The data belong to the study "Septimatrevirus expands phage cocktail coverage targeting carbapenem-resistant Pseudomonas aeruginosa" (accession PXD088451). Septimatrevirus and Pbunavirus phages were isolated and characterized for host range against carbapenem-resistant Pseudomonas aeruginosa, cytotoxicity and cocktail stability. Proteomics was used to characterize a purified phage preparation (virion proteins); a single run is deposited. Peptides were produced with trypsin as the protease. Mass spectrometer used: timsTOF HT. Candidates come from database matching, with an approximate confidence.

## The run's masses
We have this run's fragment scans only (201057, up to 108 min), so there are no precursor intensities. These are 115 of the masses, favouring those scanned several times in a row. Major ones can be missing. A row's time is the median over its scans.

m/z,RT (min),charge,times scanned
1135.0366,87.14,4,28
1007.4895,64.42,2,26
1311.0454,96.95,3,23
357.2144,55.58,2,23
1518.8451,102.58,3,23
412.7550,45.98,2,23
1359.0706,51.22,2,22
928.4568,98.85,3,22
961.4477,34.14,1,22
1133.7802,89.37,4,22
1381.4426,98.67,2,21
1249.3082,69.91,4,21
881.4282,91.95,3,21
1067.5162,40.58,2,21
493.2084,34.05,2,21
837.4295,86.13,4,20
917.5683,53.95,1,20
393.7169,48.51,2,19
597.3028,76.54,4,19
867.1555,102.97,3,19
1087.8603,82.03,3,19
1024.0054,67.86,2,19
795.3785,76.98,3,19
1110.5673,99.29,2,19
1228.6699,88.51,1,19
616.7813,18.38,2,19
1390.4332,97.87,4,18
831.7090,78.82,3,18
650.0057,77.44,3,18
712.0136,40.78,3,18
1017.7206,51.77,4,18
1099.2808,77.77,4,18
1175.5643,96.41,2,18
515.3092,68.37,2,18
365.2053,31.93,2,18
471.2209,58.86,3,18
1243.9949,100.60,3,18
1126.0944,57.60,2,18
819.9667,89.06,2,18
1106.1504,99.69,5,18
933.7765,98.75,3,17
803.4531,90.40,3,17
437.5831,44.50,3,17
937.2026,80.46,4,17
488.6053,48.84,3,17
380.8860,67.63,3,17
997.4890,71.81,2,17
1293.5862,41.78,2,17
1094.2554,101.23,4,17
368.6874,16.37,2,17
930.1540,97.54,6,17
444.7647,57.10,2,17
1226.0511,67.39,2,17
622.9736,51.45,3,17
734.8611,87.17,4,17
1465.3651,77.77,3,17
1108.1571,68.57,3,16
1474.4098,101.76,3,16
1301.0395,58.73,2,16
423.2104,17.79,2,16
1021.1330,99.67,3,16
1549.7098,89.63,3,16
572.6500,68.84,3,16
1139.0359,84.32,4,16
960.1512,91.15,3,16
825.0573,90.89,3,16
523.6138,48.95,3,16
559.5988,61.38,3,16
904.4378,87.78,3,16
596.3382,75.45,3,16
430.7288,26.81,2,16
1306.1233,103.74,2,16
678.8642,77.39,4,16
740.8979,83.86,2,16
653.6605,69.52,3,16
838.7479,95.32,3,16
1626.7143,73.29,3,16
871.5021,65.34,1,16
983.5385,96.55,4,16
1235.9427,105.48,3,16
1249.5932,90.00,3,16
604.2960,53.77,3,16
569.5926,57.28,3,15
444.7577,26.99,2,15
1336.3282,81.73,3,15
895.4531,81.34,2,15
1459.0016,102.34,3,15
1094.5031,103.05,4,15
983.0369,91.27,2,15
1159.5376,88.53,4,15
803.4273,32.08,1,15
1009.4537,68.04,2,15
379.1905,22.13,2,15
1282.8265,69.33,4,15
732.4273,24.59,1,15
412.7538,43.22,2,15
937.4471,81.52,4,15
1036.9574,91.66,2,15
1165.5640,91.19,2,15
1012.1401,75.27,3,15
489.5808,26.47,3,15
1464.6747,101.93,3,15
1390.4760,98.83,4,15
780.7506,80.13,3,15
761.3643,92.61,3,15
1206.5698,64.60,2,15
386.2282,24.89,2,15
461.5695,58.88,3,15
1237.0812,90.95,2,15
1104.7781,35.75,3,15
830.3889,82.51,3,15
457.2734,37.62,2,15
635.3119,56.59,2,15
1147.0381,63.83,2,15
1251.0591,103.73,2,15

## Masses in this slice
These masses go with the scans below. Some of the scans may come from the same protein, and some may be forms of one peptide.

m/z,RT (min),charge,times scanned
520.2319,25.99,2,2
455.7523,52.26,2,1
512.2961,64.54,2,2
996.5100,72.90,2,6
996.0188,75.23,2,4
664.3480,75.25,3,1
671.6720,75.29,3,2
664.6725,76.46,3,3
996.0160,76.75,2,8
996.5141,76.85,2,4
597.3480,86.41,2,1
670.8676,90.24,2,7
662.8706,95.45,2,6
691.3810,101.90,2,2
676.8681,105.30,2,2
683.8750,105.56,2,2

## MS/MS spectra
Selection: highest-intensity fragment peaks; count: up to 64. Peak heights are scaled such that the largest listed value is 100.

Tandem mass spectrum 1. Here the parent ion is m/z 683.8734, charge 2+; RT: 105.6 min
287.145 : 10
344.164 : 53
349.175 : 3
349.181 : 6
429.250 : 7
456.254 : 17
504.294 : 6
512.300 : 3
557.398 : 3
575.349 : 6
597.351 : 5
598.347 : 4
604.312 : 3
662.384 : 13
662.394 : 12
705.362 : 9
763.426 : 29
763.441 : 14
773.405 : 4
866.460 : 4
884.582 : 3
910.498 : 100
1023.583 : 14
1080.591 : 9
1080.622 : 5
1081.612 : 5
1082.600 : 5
Peptide call: [Acetyl]-MLGIFTSLLSSR - firm
From: Uncharacterized protein (A0A6M4B796, Pseudomonas phage Epa15)
Peaks accounted for: 287.145 is b2; 344.164 is b3; 349.181 is y3; 512.300 is y9++; 575.349 is y5; 597.351 is y11++; 604.312 is b5; 662.384 is y6; 705.362 is b6; 763.426 is y7; 910.498 is y8; 1023.583 is y9; 1080.591 is y10

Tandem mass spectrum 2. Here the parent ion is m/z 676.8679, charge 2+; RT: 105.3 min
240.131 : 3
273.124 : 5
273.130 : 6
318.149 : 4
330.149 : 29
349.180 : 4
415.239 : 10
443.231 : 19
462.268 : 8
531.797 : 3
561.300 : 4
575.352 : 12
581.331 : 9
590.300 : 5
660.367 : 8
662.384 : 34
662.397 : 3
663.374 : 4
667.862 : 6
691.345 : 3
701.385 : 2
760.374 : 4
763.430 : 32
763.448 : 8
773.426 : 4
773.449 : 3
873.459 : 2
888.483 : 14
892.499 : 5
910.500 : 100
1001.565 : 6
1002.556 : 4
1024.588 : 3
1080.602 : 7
Against scan 1, this peptide measures about 14.01 Da lighter. Recurring here: that scan's y3, y5, y6, y7, y8 and y10. Shifted by that mass: scan 1's b3 to 330.149, b5 to 590.300, b6 to 691.345.
Peptide call: [Formyl]-MLGIFTSLLSSR - good
From: Uncharacterized protein (A0A6M4B796, Pseudomonas phage Epa15)
Peaks accounted for: 273.124 is b2; 330.149 is b3; 349.180 is y3; 415.239 is a4; 443.231 is b4; 462.268 is y4; 531.797 is y10-H2O++; 575.352 is y5; 590.300 is b5; 662.384 is y6; 667.862 is parent-H2O++; 691.345 is b6; 760.374 is b7-H2O; 763.430 is y7; 873.459 is b8-H2O; 892.499 is y8-H2O; 910.500 is y8; 1080.602 is y10

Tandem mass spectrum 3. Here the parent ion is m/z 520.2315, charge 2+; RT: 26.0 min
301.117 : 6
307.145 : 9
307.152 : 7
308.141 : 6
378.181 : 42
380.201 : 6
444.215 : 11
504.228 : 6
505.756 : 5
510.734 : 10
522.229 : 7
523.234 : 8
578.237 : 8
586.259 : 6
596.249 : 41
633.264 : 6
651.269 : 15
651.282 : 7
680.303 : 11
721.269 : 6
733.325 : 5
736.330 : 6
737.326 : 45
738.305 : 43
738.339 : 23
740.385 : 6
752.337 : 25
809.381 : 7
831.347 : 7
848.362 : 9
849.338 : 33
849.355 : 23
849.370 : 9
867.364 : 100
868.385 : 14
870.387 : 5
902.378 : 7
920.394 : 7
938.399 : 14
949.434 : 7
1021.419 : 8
Peptide call: TADGVW[Dioxidation]AC[Carbamidomethyl]K - good
Peaks accounted for: 307.145 is y2; 378.181 is y3; 444.215 is b5; 578.237 is y4-H2O; 596.249 is y4; 733.325 is b7; 752.337 is y6; 849.355 is y7-H2O; 867.364 is y7; 920.394 is y8-H2O; 938.399 is y8

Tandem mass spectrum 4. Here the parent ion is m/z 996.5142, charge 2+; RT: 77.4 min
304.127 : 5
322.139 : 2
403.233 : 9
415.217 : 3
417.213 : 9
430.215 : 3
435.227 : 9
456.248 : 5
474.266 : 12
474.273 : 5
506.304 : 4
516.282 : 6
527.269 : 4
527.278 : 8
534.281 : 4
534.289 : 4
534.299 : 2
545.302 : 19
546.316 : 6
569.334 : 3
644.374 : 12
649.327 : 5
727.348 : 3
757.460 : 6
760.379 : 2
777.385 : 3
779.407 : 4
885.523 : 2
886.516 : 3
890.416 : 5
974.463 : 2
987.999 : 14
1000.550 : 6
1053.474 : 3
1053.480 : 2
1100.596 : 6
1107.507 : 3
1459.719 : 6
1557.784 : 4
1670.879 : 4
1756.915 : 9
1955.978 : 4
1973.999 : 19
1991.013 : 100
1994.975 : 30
Peptide call: SFSIVDQNTN[Deamidated]QLVAADLR - good
From: Uncharacterized protein (A0A6M4B796, Pseudomonas phage Epa15)
Peaks accounted for: 304.127 is b3-H2O; 322.139 is b3; 403.233 is y3; 417.213 is b4-H2O; 435.227 is b4; 456.248 is y4-H2O; 474.266 is y4; 506.304 is a5; 516.282 is b5-H2O; 534.289 is b5; 545.302 is y5; 644.374 is y6; 649.327 is b6; 757.460 is y7; 777.385 is b7; 779.407 is y14++; 885.523 is y8; 974.463 is b9-H2O; 987.999 is parent-NH3++; 1000.550 is y9; 1107.507 is b10; 1557.784 is y14; 1670.879 is y15

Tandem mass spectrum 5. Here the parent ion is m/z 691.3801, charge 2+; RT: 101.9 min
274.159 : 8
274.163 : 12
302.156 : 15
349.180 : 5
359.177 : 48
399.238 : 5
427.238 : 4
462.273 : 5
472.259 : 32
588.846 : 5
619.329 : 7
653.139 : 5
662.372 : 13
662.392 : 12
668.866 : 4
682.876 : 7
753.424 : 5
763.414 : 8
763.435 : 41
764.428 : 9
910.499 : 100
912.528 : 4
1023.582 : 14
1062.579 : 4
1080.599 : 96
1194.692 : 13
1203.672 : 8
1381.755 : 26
Relative to scan 1, the neutral mass is about 15.01 Da heavier. Shared peaks include that scan's y3, y6, y7, y8, y9 and y10. Moved by the same mass: scan 1's b2 to 302.156, b3 to 359.177, b5 to 619.329.
Peptide call: [Carbamidomethyl]-MLGIFTSLLSSR - fair; M[Carbamidomethyl]LGIFTSLLSSR - speculative
Localization is not certain.
From: Uncharacterized protein (A0A6M4B796, Pseudomonas phage Epa15), if the peptide is right
Peaks accounted for, assuming the first: 274.159 is a2; 302.156 is b2; 349.180 is y3; 359.177 is b3; 462.273 is y4; 472.259 is b4; 588.846 is y11-NH3++; 619.329 is b5; 662.392 is y6; 682.876 is parent-NH3++; 763.435 is y7; 910.499 is y8; 1023.582 is y9; 1062.579 is y10-H2O; 1080.599 is y10; 1381.755 is parent

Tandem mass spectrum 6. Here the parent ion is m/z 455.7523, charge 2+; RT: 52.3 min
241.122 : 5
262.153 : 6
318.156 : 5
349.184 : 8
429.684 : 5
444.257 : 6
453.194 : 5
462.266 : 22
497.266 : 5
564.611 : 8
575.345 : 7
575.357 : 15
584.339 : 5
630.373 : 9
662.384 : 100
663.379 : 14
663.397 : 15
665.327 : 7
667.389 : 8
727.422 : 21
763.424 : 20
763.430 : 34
Compared with scan 2, this peptide measures about 442.23 Da lighter. Shared peaks include that scan's y3, y4, y5, y6 and y7.
Peptide call: FTSLLSSR - firm
From: Uncharacterized protein (A0A6M4B796, Pseudomonas phage Epa15)
Peaks accounted for: 262.153 is y2; 349.184 is y3; 444.257 is y4-H2O; 462.266 is y4; 575.357 is y5; 662.384 is y6; 763.430 is y7

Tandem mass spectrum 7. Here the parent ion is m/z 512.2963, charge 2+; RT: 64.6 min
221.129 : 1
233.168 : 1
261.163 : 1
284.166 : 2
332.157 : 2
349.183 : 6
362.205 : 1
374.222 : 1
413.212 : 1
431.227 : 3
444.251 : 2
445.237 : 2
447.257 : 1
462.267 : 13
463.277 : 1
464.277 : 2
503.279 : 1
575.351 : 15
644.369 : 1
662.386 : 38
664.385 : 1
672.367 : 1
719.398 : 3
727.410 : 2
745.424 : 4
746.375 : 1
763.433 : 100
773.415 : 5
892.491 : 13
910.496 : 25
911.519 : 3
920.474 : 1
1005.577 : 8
Against scan 6, this peptide measures about 113.09 Da heavier. Shared peaks include scan 6's y3, y4, y5, y6 and y7.
Peptide call: IFTSLLSSR - firm
From: Uncharacterized protein (A0A6M4B796, Pseudomonas phage Epa15)
Peaks accounted for: 233.168 is a2; 261.163 is b2; 332.157 is y3-NH3; 349.183 is y3; 362.205 is b3; 431.227 is b4-H2O; 444.251 is y4-H2O; 445.237 is y4-NH3; 462.267 is y4; 575.351 is y5; 644.369 is y6-H2O; 662.386 is y6; 745.424 is y7-H2O; 763.433 is y7; 892.491 is y8-H2O; 910.496 is y8

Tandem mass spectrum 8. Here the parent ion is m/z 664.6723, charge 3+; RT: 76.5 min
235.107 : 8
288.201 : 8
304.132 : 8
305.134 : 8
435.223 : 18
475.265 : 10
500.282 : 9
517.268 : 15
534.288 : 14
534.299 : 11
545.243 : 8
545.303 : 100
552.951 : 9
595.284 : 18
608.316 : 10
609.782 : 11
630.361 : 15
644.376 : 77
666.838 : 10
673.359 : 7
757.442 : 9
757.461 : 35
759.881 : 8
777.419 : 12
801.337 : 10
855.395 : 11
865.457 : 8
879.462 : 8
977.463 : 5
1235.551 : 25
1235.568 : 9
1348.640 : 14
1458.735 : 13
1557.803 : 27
Same neutral mass as scan 4, at another charge. A modification may sit on another residue here, which would move the fragments between the two sites. The peaks in common include that scan's b4, b5, y5, y6, y7 and y14.
Peptide call: SFSIVDQN[Deamidated]TNQLVAADLR - fair; SFSIVDQNTN[Deamidated]QLVAADLR - speculative; SFSIVDQ[Deamidated]NTNQLVAADLR - speculative
Localization is not certain.
From: Uncharacterized protein (A0A6M4B796, Pseudomonas phage Epa15)
Peaks accounted for, assuming the first: 235.107 is b2; 288.201 is y2; 304.132 is b3-H2O; 435.223 is b4; 500.282 is y9++; 534.288 is b5; 545.303 is y5; 608.316 is y11++; 644.376 is y6; 757.461 is y7; 879.462 is y16++; 1235.551 is b11; 1348.640 is b12; 1458.735 is y13; 1557.803 is y14

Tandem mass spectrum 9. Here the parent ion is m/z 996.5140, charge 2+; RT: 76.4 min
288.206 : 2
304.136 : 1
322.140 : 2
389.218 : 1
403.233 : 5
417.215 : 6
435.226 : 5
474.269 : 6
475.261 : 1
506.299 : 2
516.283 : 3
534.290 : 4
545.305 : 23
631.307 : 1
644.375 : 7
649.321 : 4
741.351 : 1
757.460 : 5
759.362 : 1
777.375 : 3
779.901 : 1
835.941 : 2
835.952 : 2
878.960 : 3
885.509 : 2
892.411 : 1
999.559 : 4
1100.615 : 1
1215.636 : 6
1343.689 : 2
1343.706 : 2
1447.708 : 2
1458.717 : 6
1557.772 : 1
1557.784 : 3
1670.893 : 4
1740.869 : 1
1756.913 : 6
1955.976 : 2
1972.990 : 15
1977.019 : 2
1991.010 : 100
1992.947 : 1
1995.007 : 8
Same precursor as scan 4. A modification may sit on another residue here, which would move the fragments between the two sites. Shared peaks include that scan's y3, y4, y5, y6, y7, y8, y14 and y15.
Peptide call: SFSIVDQN[Deamidated]TNQLVAADLR - firm
From: Uncharacterized protein (A0A6M4B796, Pseudomonas phage Epa15)
Peaks accounted for: 288.206 is y2; 322.140 is b3; 403.233 is y3; 417.215 is b4-H2O; 435.226 is b4; 474.269 is y4; 506.299 is a5; 516.283 is b5-H2O; 534.290 is b5; 545.305 is y5; 631.307 is b6-H2O; 644.375 is y6; 649.321 is b6; 757.460 is y7; 759.362 is b7-H2O; 777.375 is b7; 835.941 is y15++; 885.509 is y8; 892.411 is b8; 999.559 is y9; 1100.615 is y10; 1215.636 is y11; 1343.689 is y12; 1447.708 is b13; 1458.717 is y13; 1557.784 is y14; 1670.893 is y15; 1740.869 is y16-NH3

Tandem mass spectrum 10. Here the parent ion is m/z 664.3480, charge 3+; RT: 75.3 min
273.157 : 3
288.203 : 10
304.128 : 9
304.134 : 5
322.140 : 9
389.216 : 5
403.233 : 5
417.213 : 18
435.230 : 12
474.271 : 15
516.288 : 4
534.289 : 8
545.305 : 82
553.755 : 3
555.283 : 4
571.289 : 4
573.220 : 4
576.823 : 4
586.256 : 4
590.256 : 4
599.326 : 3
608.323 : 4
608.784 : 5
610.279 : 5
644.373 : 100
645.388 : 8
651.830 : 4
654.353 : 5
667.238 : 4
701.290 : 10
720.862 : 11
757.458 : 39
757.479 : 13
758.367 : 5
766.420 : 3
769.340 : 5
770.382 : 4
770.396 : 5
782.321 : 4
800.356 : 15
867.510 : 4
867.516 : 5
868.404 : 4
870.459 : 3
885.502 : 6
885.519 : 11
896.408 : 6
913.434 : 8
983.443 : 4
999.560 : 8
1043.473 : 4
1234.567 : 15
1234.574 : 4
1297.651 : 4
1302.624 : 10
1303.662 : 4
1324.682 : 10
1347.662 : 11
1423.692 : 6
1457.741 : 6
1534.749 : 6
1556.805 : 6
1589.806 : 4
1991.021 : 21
Against scan 9, the neutral mass is about 0.99 Da lighter. Recurring here: that scan's y2, y3, y4, y5, y6, y7, y8 and y9. Shifted by that mass: scan 9's y13 to 1457.741, y14 to 1556.805.
Peptide call: SFSIVDQNTNQLVAADLR - firm
From: Uncharacterized protein (A0A6M4B796, Pseudomonas phage Epa15)
Peaks accounted for: 273.157 is y5++; 288.203 is y2; 304.128 is b3-H2O; 322.140 is b3; 403.233 is y3; 417.213 is b4-H2O; 435.230 is b4; 474.271 is y4; 516.288 is b5-H2O; 534.289 is b5; 545.305 is y5; 599.326 is y11-NH3++; 644.373 is y6; 720.862 is y13-NH3++; 757.458 is y7; 770.396 is y14-NH3++; 867.510 is y8-H2O; 870.459 is y16-NH3++; 885.519 is y8; 999.560 is y9; 1234.567 is b11; 1324.682 is y12-H2O; 1347.662 is b12; 1457.741 is y13; 1556.805 is y14; 1991.021 is parent

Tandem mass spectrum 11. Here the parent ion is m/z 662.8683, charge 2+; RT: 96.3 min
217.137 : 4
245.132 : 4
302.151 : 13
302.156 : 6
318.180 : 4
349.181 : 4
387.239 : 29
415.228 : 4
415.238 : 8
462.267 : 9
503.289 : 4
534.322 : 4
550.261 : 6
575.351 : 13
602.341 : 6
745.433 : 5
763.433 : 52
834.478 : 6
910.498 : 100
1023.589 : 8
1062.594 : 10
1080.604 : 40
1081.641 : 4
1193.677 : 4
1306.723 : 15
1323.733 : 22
Against scan 2, this peptide measures about 28.00 Da lighter. The peaks in common include that scan's y3, y4, y5, y7, y8 and y10. Moved by the same mass: scan 2's b2 to 245.132, b3 to 302.151, b4 to 415.238.
Peptide call: MLGIFTSLLSSR - firm
From: Uncharacterized protein (A0A6M4B796, Pseudomonas phage Epa15)
Peaks accounted for: 217.137 is a2; 245.132 is b2; 302.151 is b3; 318.180 is internal-GIF; 349.181 is y3; 415.238 is b4; 462.267 is y4; 503.289 is y9-H2O++; 575.351 is y5; 763.433 is y7; 910.498 is y8; 1023.589 is y9; 1062.594 is y10-H2O; 1080.604 is y10; 1193.677 is y11

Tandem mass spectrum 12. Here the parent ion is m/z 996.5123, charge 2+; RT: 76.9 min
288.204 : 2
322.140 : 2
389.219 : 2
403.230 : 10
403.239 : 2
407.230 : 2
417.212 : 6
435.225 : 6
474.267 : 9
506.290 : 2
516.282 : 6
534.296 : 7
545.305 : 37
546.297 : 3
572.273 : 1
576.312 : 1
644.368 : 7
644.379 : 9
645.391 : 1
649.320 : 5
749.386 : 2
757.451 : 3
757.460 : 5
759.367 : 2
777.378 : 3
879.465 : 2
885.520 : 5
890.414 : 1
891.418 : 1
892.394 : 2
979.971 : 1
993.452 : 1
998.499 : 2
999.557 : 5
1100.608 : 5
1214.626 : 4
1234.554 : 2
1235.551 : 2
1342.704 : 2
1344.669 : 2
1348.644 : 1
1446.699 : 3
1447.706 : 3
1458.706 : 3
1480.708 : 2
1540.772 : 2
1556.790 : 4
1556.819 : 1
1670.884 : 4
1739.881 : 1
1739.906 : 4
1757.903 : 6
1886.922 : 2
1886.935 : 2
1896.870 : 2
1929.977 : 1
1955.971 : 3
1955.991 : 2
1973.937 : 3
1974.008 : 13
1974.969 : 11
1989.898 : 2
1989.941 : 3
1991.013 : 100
Same precursor as scan 9. Recurring here: that scan's y5, y6, y7, y8, y9, y10, y13 and y15.
Peptide call: SFSIVDQN[Deamidated]TNQLVAADLR - firm
From: Uncharacterized protein (A0A6M4B796, Pseudomonas phage Epa15)
Peaks accounted for: 288.204 is y2; 322.140 is b3; 403.230 is y3; 407.230 is a4; 417.212 is b4-H2O; 435.225 is b4; 474.267 is y4; 516.282 is b5-H2O; 534.296 is b5; 545.305 is y5; 644.368 is y6; 649.320 is b6; 749.386 is a7; 757.460 is y7; 759.367 is b7-H2O; 777.378 is b7; 879.465 is y16++; 885.520 is y8; 892.394 is b8; 993.452 is b9; 999.557 is y9; 1100.608 is y10; 1235.551 is b11; 1348.644 is b12; 1447.706 is b13; 1458.706 is y13; 1540.772 is y14-NH3; 1670.884 is y15; 1739.881 is y16-H2O; 1757.903 is y16

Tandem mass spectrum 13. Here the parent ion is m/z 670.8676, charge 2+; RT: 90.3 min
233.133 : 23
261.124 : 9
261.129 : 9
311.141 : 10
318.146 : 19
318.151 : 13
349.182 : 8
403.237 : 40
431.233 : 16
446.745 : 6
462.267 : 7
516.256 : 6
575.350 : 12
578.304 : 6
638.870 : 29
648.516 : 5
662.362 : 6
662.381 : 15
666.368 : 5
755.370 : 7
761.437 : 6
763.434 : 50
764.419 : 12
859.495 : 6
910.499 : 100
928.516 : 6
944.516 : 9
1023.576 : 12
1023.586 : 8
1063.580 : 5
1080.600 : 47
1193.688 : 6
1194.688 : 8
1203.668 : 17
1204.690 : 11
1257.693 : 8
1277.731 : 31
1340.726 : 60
Against scan 11, this peptide measures about 16.00 Da heavier. The peaks in common include that scan's y3, y4, y5, y7, y8, y9, y10 and y11. Shifted by that mass: that scan's b2 to 261.129, b3 to 318.146, b4 to 431.233.
Peptide call: M[Oxidation]LGIFTSLLSSR - firm
From: Uncharacterized protein (A0A6M4B796, Pseudomonas phage Epa15)
Peaks accounted for: 233.133 is a2; 261.129 is b2; 318.146 is b3; 349.182 is y3; 403.237 is a4; 431.233 is b4; 446.745 is y8-H2O++; 462.267 is y4; 575.350 is y5; 578.304 is b5; 638.870 is parent-CH4SO++; 662.362 is parent-NH3++; 662.381 is y6; 763.434 is y7; 910.499 is y8; 1023.586 is y9; 1063.580 is y10-NH3; 1080.600 is y10; 1193.688 is y11; 1194.688 is y11 M+1; 1340.726 is parent

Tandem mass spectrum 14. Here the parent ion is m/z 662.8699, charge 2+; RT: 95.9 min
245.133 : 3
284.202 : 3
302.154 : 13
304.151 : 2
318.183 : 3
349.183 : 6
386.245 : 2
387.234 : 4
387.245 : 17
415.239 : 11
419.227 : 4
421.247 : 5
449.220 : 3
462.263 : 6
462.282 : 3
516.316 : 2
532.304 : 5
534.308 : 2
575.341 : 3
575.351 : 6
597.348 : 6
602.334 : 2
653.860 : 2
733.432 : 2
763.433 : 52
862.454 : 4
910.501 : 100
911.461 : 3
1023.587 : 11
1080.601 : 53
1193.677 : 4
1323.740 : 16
Same precursor as scan 11 and at about the same time. Recurring here: that scan's y3, y4, y5, y7, y8, y9, y10 and y11.
Peptide call: MLGIFTSLLSSR - firm
From: Uncharacterized protein (A0A6M4B796, Pseudomonas phage Epa15)
Peaks accounted for: 245.133 is b2; 302.154 is b3; 318.183 is internal-GIF; 349.183 is y3; 387.245 is a4; 415.239 is b4; 419.227 is internal-GIFT; 462.263 is y4; 575.351 is y5; 597.348 is y11++; 653.860 is parent-H2O++; 763.433 is y7; 910.501 is y8; 1023.587 is y9; 1080.601 is y10; 1193.677 is y11

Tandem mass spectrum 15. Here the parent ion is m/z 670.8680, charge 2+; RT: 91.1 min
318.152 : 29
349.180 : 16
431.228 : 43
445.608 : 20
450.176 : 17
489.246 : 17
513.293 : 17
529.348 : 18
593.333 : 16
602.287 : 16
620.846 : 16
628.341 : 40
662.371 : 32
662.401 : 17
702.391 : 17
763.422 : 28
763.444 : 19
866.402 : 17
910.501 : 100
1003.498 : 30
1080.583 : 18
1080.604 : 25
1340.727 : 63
The same precursor as scan 13. The peaks in common include that scan's b3, b4, y3, y6, y7, y8 and y10.
Peptide call: M[Oxidation]LGIFTSLLSSR - firm
From: Uncharacterized protein (A0A6M4B796, Pseudomonas phage Epa15)
Peaks accounted for: 318.152 is b3; 349.180 is y3; 431.228 is b4; 662.371 is y6; 763.422 is y7; 910.501 is y8; 1080.604 is y10

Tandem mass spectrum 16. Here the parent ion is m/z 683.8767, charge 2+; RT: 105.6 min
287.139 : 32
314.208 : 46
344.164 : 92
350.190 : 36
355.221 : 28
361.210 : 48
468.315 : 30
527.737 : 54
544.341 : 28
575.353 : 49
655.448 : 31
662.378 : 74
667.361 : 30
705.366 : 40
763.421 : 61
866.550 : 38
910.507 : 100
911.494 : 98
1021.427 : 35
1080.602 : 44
Same precursor as scan 1 and at about the same time. Recurring here: scan 1's b2, b3, b6, y5, y6, y7, y8 and y10.
Peptide call: [Acetyl]-MLGIFTSLLSSR - firm
From: Uncharacterized protein (A0A6M4B796, Pseudomonas phage Epa15)
Peaks accounted for: 287.139 is b2; 314.208 is internal-SLL; 344.164 is b3; 575.353 is y5; 662.378 is y6; 705.366 is b6; 763.421 is y7; 910.507 is y8; 1080.602 is y10

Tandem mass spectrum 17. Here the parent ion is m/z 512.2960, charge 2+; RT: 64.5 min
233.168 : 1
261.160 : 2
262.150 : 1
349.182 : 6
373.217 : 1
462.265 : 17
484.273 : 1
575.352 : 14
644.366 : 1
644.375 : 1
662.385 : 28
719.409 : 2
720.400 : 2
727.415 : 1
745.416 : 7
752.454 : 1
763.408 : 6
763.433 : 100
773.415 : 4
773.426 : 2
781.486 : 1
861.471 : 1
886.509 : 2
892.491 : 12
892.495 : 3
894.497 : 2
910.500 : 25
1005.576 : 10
Same precursor as scan 7 and at about the same time. Shared peaks include that scan's b2, y3, y4, y5, y6, y7 and y8.
Peptide call: IFTSLLSSR - firm
From: Uncharacterized protein (A0A6M4B796, Pseudomonas phage Epa15)
Peaks accounted for: 233.168 is a2; 261.160 is b2; 262.150 is y2; 349.182 is y3; 373.217 is y7-H2O++; 462.265 is y4; 575.352 is y5; 644.375 is y6-H2O; 662.385 is y6; 745.416 is y7-H2O; 763.433 is y7; 892.491 is y8-H2O; 910.500 is y8

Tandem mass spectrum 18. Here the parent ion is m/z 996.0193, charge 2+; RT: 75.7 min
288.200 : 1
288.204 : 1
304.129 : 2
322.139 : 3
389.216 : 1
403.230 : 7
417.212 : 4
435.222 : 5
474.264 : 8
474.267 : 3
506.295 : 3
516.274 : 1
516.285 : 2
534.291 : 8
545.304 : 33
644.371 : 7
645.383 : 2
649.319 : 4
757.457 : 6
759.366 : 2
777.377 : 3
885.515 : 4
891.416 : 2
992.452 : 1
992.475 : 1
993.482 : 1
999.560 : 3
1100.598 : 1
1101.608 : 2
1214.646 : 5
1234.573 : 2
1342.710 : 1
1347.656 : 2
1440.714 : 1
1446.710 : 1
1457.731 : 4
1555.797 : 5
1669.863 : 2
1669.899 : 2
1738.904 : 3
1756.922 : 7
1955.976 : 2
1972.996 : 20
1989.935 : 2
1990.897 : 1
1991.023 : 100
The same neutral mass as scan 10, at another charge and at about the same time. Shared peaks include that scan's y3, y4, y5, y6, y7, y8, y9 and y13.
Peptide call: SFSIVDQNTNQLVAADLR - firm
From: Uncharacterized protein (A0A6M4B796, Pseudomonas phage Epa15)
Peaks accounted for: 288.204 is y2; 304.129 is b3-H2O; 322.139 is b3; 403.230 is y3; 417.212 is b4-H2O; 435.222 is b4; 474.267 is y4; 506.295 is a5; 516.285 is b5-H2O; 534.291 is b5; 545.304 is y5; 644.371 is y6; 649.319 is b6; 757.457 is y7; 759.366 is b7-H2O; 777.377 is b7; 885.515 is y8; 891.416 is b8; 992.475 is b9; 993.482 is b9 M+1; 999.560 is y9; 1100.598 is y10; 1101.608 is y10 M+1; 1214.646 is y11; 1234.573 is b11; 1342.710 is y12; 1347.656 is b12; 1440.714 is y13-NH3; 1446.710 is b13; 1457.731 is y13; 1669.899 is y15; 1738.904 is y16-H2O; 1756.922 is y16; 1991.023 is parent

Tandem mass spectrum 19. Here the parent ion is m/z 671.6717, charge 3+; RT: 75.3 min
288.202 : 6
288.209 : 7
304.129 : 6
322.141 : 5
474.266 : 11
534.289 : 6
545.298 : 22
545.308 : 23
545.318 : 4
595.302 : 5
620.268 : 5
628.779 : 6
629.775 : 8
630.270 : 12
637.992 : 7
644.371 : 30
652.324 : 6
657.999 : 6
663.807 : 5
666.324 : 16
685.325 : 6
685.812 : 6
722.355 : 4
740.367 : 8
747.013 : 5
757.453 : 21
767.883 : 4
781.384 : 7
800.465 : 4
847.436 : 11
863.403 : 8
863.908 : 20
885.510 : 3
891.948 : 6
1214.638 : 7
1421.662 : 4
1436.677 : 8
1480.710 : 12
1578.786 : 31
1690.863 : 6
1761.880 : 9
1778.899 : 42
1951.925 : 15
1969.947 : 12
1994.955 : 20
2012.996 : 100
Relative to scan 18, the neutral mass is about 21.97 Da heavier. The peaks in common include that scan's b5, y2, y4, y5, y6, y7, y8 and y11. Moved by the same mass: scan 18's y16 to 1778.899.
Peptide call: SFSIVDQNTNQLVAADLR with a sodium ion in place of a proton (+21.982 Da); the site is not settled - good
From: Uncharacterized protein (A0A6M4B796, Pseudomonas phage Epa15)
Peaks accounted for: 288.202 is y2; 304.129 is b3-H2O; 322.141 is b3; 474.266 is y4; 534.289 is b5; 545.308 is y5; 644.371 is y6; 740.367 is y13++; 757.453 is y7; 781.384 is y14-NH3++; 885.510 is y8; 1214.638 is y11; 1578.786 is y14; 1761.880 is y16-NH3; 1778.899 is y16; 2012.996 is parent

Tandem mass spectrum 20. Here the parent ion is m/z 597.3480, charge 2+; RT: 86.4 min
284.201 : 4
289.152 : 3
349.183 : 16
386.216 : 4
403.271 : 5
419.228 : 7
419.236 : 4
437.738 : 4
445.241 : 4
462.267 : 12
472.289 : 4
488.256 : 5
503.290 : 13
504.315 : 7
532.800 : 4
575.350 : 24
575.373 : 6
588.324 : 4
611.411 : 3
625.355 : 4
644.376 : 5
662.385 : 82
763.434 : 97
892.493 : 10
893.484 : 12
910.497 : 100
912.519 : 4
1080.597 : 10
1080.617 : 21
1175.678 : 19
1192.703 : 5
Against scan 11, this peptide measures about 131.04 Da lighter. Shared peaks include that scan's y3, y4, y5, y7, y8 and y10. Shifted by that mass: scan 11's b4 to 284.201 (b3 here).
Peptide call: LGIFTSLLSSR - firm
From: Uncharacterized protein (A0A6M4B796, Pseudomonas phage Epa15)
Peaks accounted for: 284.201 is b3; 349.183 is y3; 419.228 is internal-GIFT; 445.241 is y4-NH3; 462.267 is y4; 503.290 is y9-H2O++; 575.350 is y5; 644.376 is y6-H2O; 662.385 is y6; 763.434 is y7; 892.493 is y8-H2O; 893.484 is y8-NH3; 910.497 is y8; 1080.597 is y10

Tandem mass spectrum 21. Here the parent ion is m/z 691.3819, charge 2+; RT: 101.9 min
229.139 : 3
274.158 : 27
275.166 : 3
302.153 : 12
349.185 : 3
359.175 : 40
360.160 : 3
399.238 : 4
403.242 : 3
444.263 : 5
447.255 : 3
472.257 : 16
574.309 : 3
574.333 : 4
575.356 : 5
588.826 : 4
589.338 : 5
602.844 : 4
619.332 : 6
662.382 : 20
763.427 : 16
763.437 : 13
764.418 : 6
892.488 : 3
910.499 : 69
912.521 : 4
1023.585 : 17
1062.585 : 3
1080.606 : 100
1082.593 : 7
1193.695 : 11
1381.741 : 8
Against scan 14, the neutral mass is about 57.02 Da heavier. The peaks in common include scan 14's y3, y5, y7, y8, y9, y10 and y11. Shifted by that mass: that scan's b2 to 302.153, b3 to 359.175, b4 to 472.257.
Peptide call: [Carbamidomethyl]-MLGIFTSLLSSR - fair; M[Carbamidomethyl]LGIFTSLLSSR - speculative
Localization is not certain.
From: Uncharacterized protein (A0A6M4B796, Pseudomonas phage Epa15)
Peaks accounted for, assuming the first: 274.158 is a2; 302.153 is b2; 349.185 is y3; 359.175 is b3; 444.263 is y4-H2O; 472.257 is b4; 575.356 is y5; 588.826 is y11-NH3++; 619.332 is b5; 662.382 is y6; 763.427 is y7; 892.488 is y8-H2O; 910.499 is y8; 1023.585 is y9; 1062.585 is y10-H2O; 1080.606 is y10; 1193.695 is y11

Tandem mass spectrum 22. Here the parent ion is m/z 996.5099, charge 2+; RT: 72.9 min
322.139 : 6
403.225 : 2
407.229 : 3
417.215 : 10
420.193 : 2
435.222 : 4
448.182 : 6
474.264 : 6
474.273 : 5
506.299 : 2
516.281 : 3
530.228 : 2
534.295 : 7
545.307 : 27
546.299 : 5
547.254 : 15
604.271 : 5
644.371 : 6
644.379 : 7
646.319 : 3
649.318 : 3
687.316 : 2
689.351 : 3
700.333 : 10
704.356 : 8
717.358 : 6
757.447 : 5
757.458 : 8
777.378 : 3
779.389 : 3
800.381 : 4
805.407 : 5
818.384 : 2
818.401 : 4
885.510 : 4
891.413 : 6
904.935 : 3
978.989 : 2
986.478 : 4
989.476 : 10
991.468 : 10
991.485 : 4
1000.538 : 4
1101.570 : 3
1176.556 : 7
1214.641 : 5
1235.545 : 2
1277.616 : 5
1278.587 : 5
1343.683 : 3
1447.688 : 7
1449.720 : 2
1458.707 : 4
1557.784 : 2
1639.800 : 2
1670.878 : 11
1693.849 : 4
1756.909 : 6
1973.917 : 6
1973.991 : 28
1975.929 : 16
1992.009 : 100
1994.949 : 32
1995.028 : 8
The same precursor as scan 12, but 4 min earlier. A modification may sit on another residue here, which would move the fragments between the two sites. The peaks in common include that scan's y3, y4, y5, y6, y7, y8, y13 and y15.
Peptide call: SFSIVDQNTN[Deamidated]QLVAADLR - good
From: Uncharacterized protein (A0A6M4B796, Pseudomonas phage Epa15)
Peaks accounted for: 322.139 is b3; 403.225 is y3; 407.229 is a4; 417.215 is b4-H2O; 435.222 is b4; 474.264 is y4; 516.281 is b5-H2O; 534.295 is b5; 545.307 is y5; 644.371 is y6; 649.318 is b6; 757.458 is y7; 777.378 is b7; 779.389 is y14++; 885.510 is y8; 891.413 is b8; 1000.538 is y9; 1101.570 is y10; 1235.545 is b11; 1343.683 is y12; 1447.688 is b13; 1458.707 is y13; 1557.784 is y14; 1670.878 is y15

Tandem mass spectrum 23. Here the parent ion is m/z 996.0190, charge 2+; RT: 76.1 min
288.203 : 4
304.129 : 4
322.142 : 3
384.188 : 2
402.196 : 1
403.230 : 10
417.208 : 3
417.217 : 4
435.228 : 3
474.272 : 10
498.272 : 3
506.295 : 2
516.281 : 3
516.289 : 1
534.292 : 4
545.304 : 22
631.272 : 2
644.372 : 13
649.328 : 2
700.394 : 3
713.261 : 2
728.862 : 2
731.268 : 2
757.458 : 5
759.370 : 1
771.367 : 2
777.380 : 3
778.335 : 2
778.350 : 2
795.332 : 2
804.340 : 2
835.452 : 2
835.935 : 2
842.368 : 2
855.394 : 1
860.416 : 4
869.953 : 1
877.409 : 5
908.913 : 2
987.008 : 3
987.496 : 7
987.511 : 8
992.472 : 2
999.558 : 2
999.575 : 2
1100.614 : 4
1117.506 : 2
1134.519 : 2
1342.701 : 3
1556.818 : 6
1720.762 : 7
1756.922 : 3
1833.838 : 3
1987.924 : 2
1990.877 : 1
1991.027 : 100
The same precursor as scan 18 and at about the same time. Shared peaks include scan 18's y4, y5, y6, y7, y9, y10, y12 and y16.
Peptide call: SFSIVDQNTNQLVAADLR - firm
From: Uncharacterized protein (A0A6M4B796, Pseudomonas phage Epa15)
Peaks accounted for: 288.203 is y2; 304.129 is b3-H2O; 322.142 is b3; 403.230 is y3; 417.217 is b4-H2O; 435.228 is b4; 474.272 is y4; 506.295 is a5; 516.281 is b5-H2O; 534.292 is b5; 545.304 is y5; 644.372 is y6; 649.328 is b6; 757.458 is y7; 759.370 is b7-H2O; 777.380 is b7; 835.452 is y15++; 869.953 is y16-H2O++; 987.008 is parent-H2O++; 987.496 is parent-NH3++; 992.472 is b9; 999.558 is y9; 1100.614 is y10; 1342.701 is y12; 1556.818 is y14; 1756.922 is y16; 1991.027 is parent

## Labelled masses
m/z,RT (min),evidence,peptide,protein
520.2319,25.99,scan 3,TADGVW[Dioxidation]AC[Carbamidomethyl]K,-
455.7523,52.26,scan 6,FTSLLSSR,Uncharacterized protein (A0A6M4B796)
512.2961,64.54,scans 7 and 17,IFTSLLSSR,Uncharacterized protein (A0A6M4B796)
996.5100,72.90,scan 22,SFSIVDQNTN[Deamidated]QLVAADLR,Uncharacterized protein (A0A6M4B796)
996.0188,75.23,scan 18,SFSIVDQNTNQLVAADLR,Uncharacterized protein (A0A6M4B796)
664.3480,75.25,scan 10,SFSIVDQNTNQLVAADLR,Uncharacterized protein (A0A6M4B796)
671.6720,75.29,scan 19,"SFSIVDQNTNQLVAADLR plus a sodium ion in place of a proton (+21.982 Da), site not determined",Uncharacterized protein (A0A6M4B796)
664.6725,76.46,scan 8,SFSIVDQN[Deamidated]TNQLVAADLR (site uncertain),Uncharacterized protein (A0A6M4B796)
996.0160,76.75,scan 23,SFSIVDQNTNQLVAADLR,Uncharacterized protein (A0A6M4B796)
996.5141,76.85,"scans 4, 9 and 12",SFSIVDQN[Deamidated]TNQLVAADLR,Uncharacterized protein (A0A6M4B796)
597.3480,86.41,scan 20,LGIFTSLLSSR,Uncharacterized protein (A0A6M4B796)
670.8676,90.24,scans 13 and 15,M[Oxidation]LGIFTSLLSSR,Uncharacterized protein (A0A6M4B796)
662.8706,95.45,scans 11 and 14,MLGIFTSLLSSR,Uncharacterized protein (A0A6M4B796)
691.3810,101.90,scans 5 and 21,[Carbamidomethyl]-MLGIFTSLLSSR (site uncertain),Uncharacterized protein (A0A6M4B796)
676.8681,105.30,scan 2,[Formyl]-MLGIFTSLLSSR,Uncharacterized protein (A0A6M4B796)
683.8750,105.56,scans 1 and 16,[Acetyl]-MLGIFTSLLSSR,Uncharacterized protein (A0A6M4B796)

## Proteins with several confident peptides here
- Scans 1, 2, 4, 6, 7, 8, 9, 10, 11, 12, 13, 14, 15, 16, 17, 18, 19, 20, 21, 22 and 23: 5 peptides of Uncharacterized protein (A0A6M4B796, Pseudomonas phage Epa15). These scans cover residues 1-30 of its 179 residues. Scan 5 may belong here too.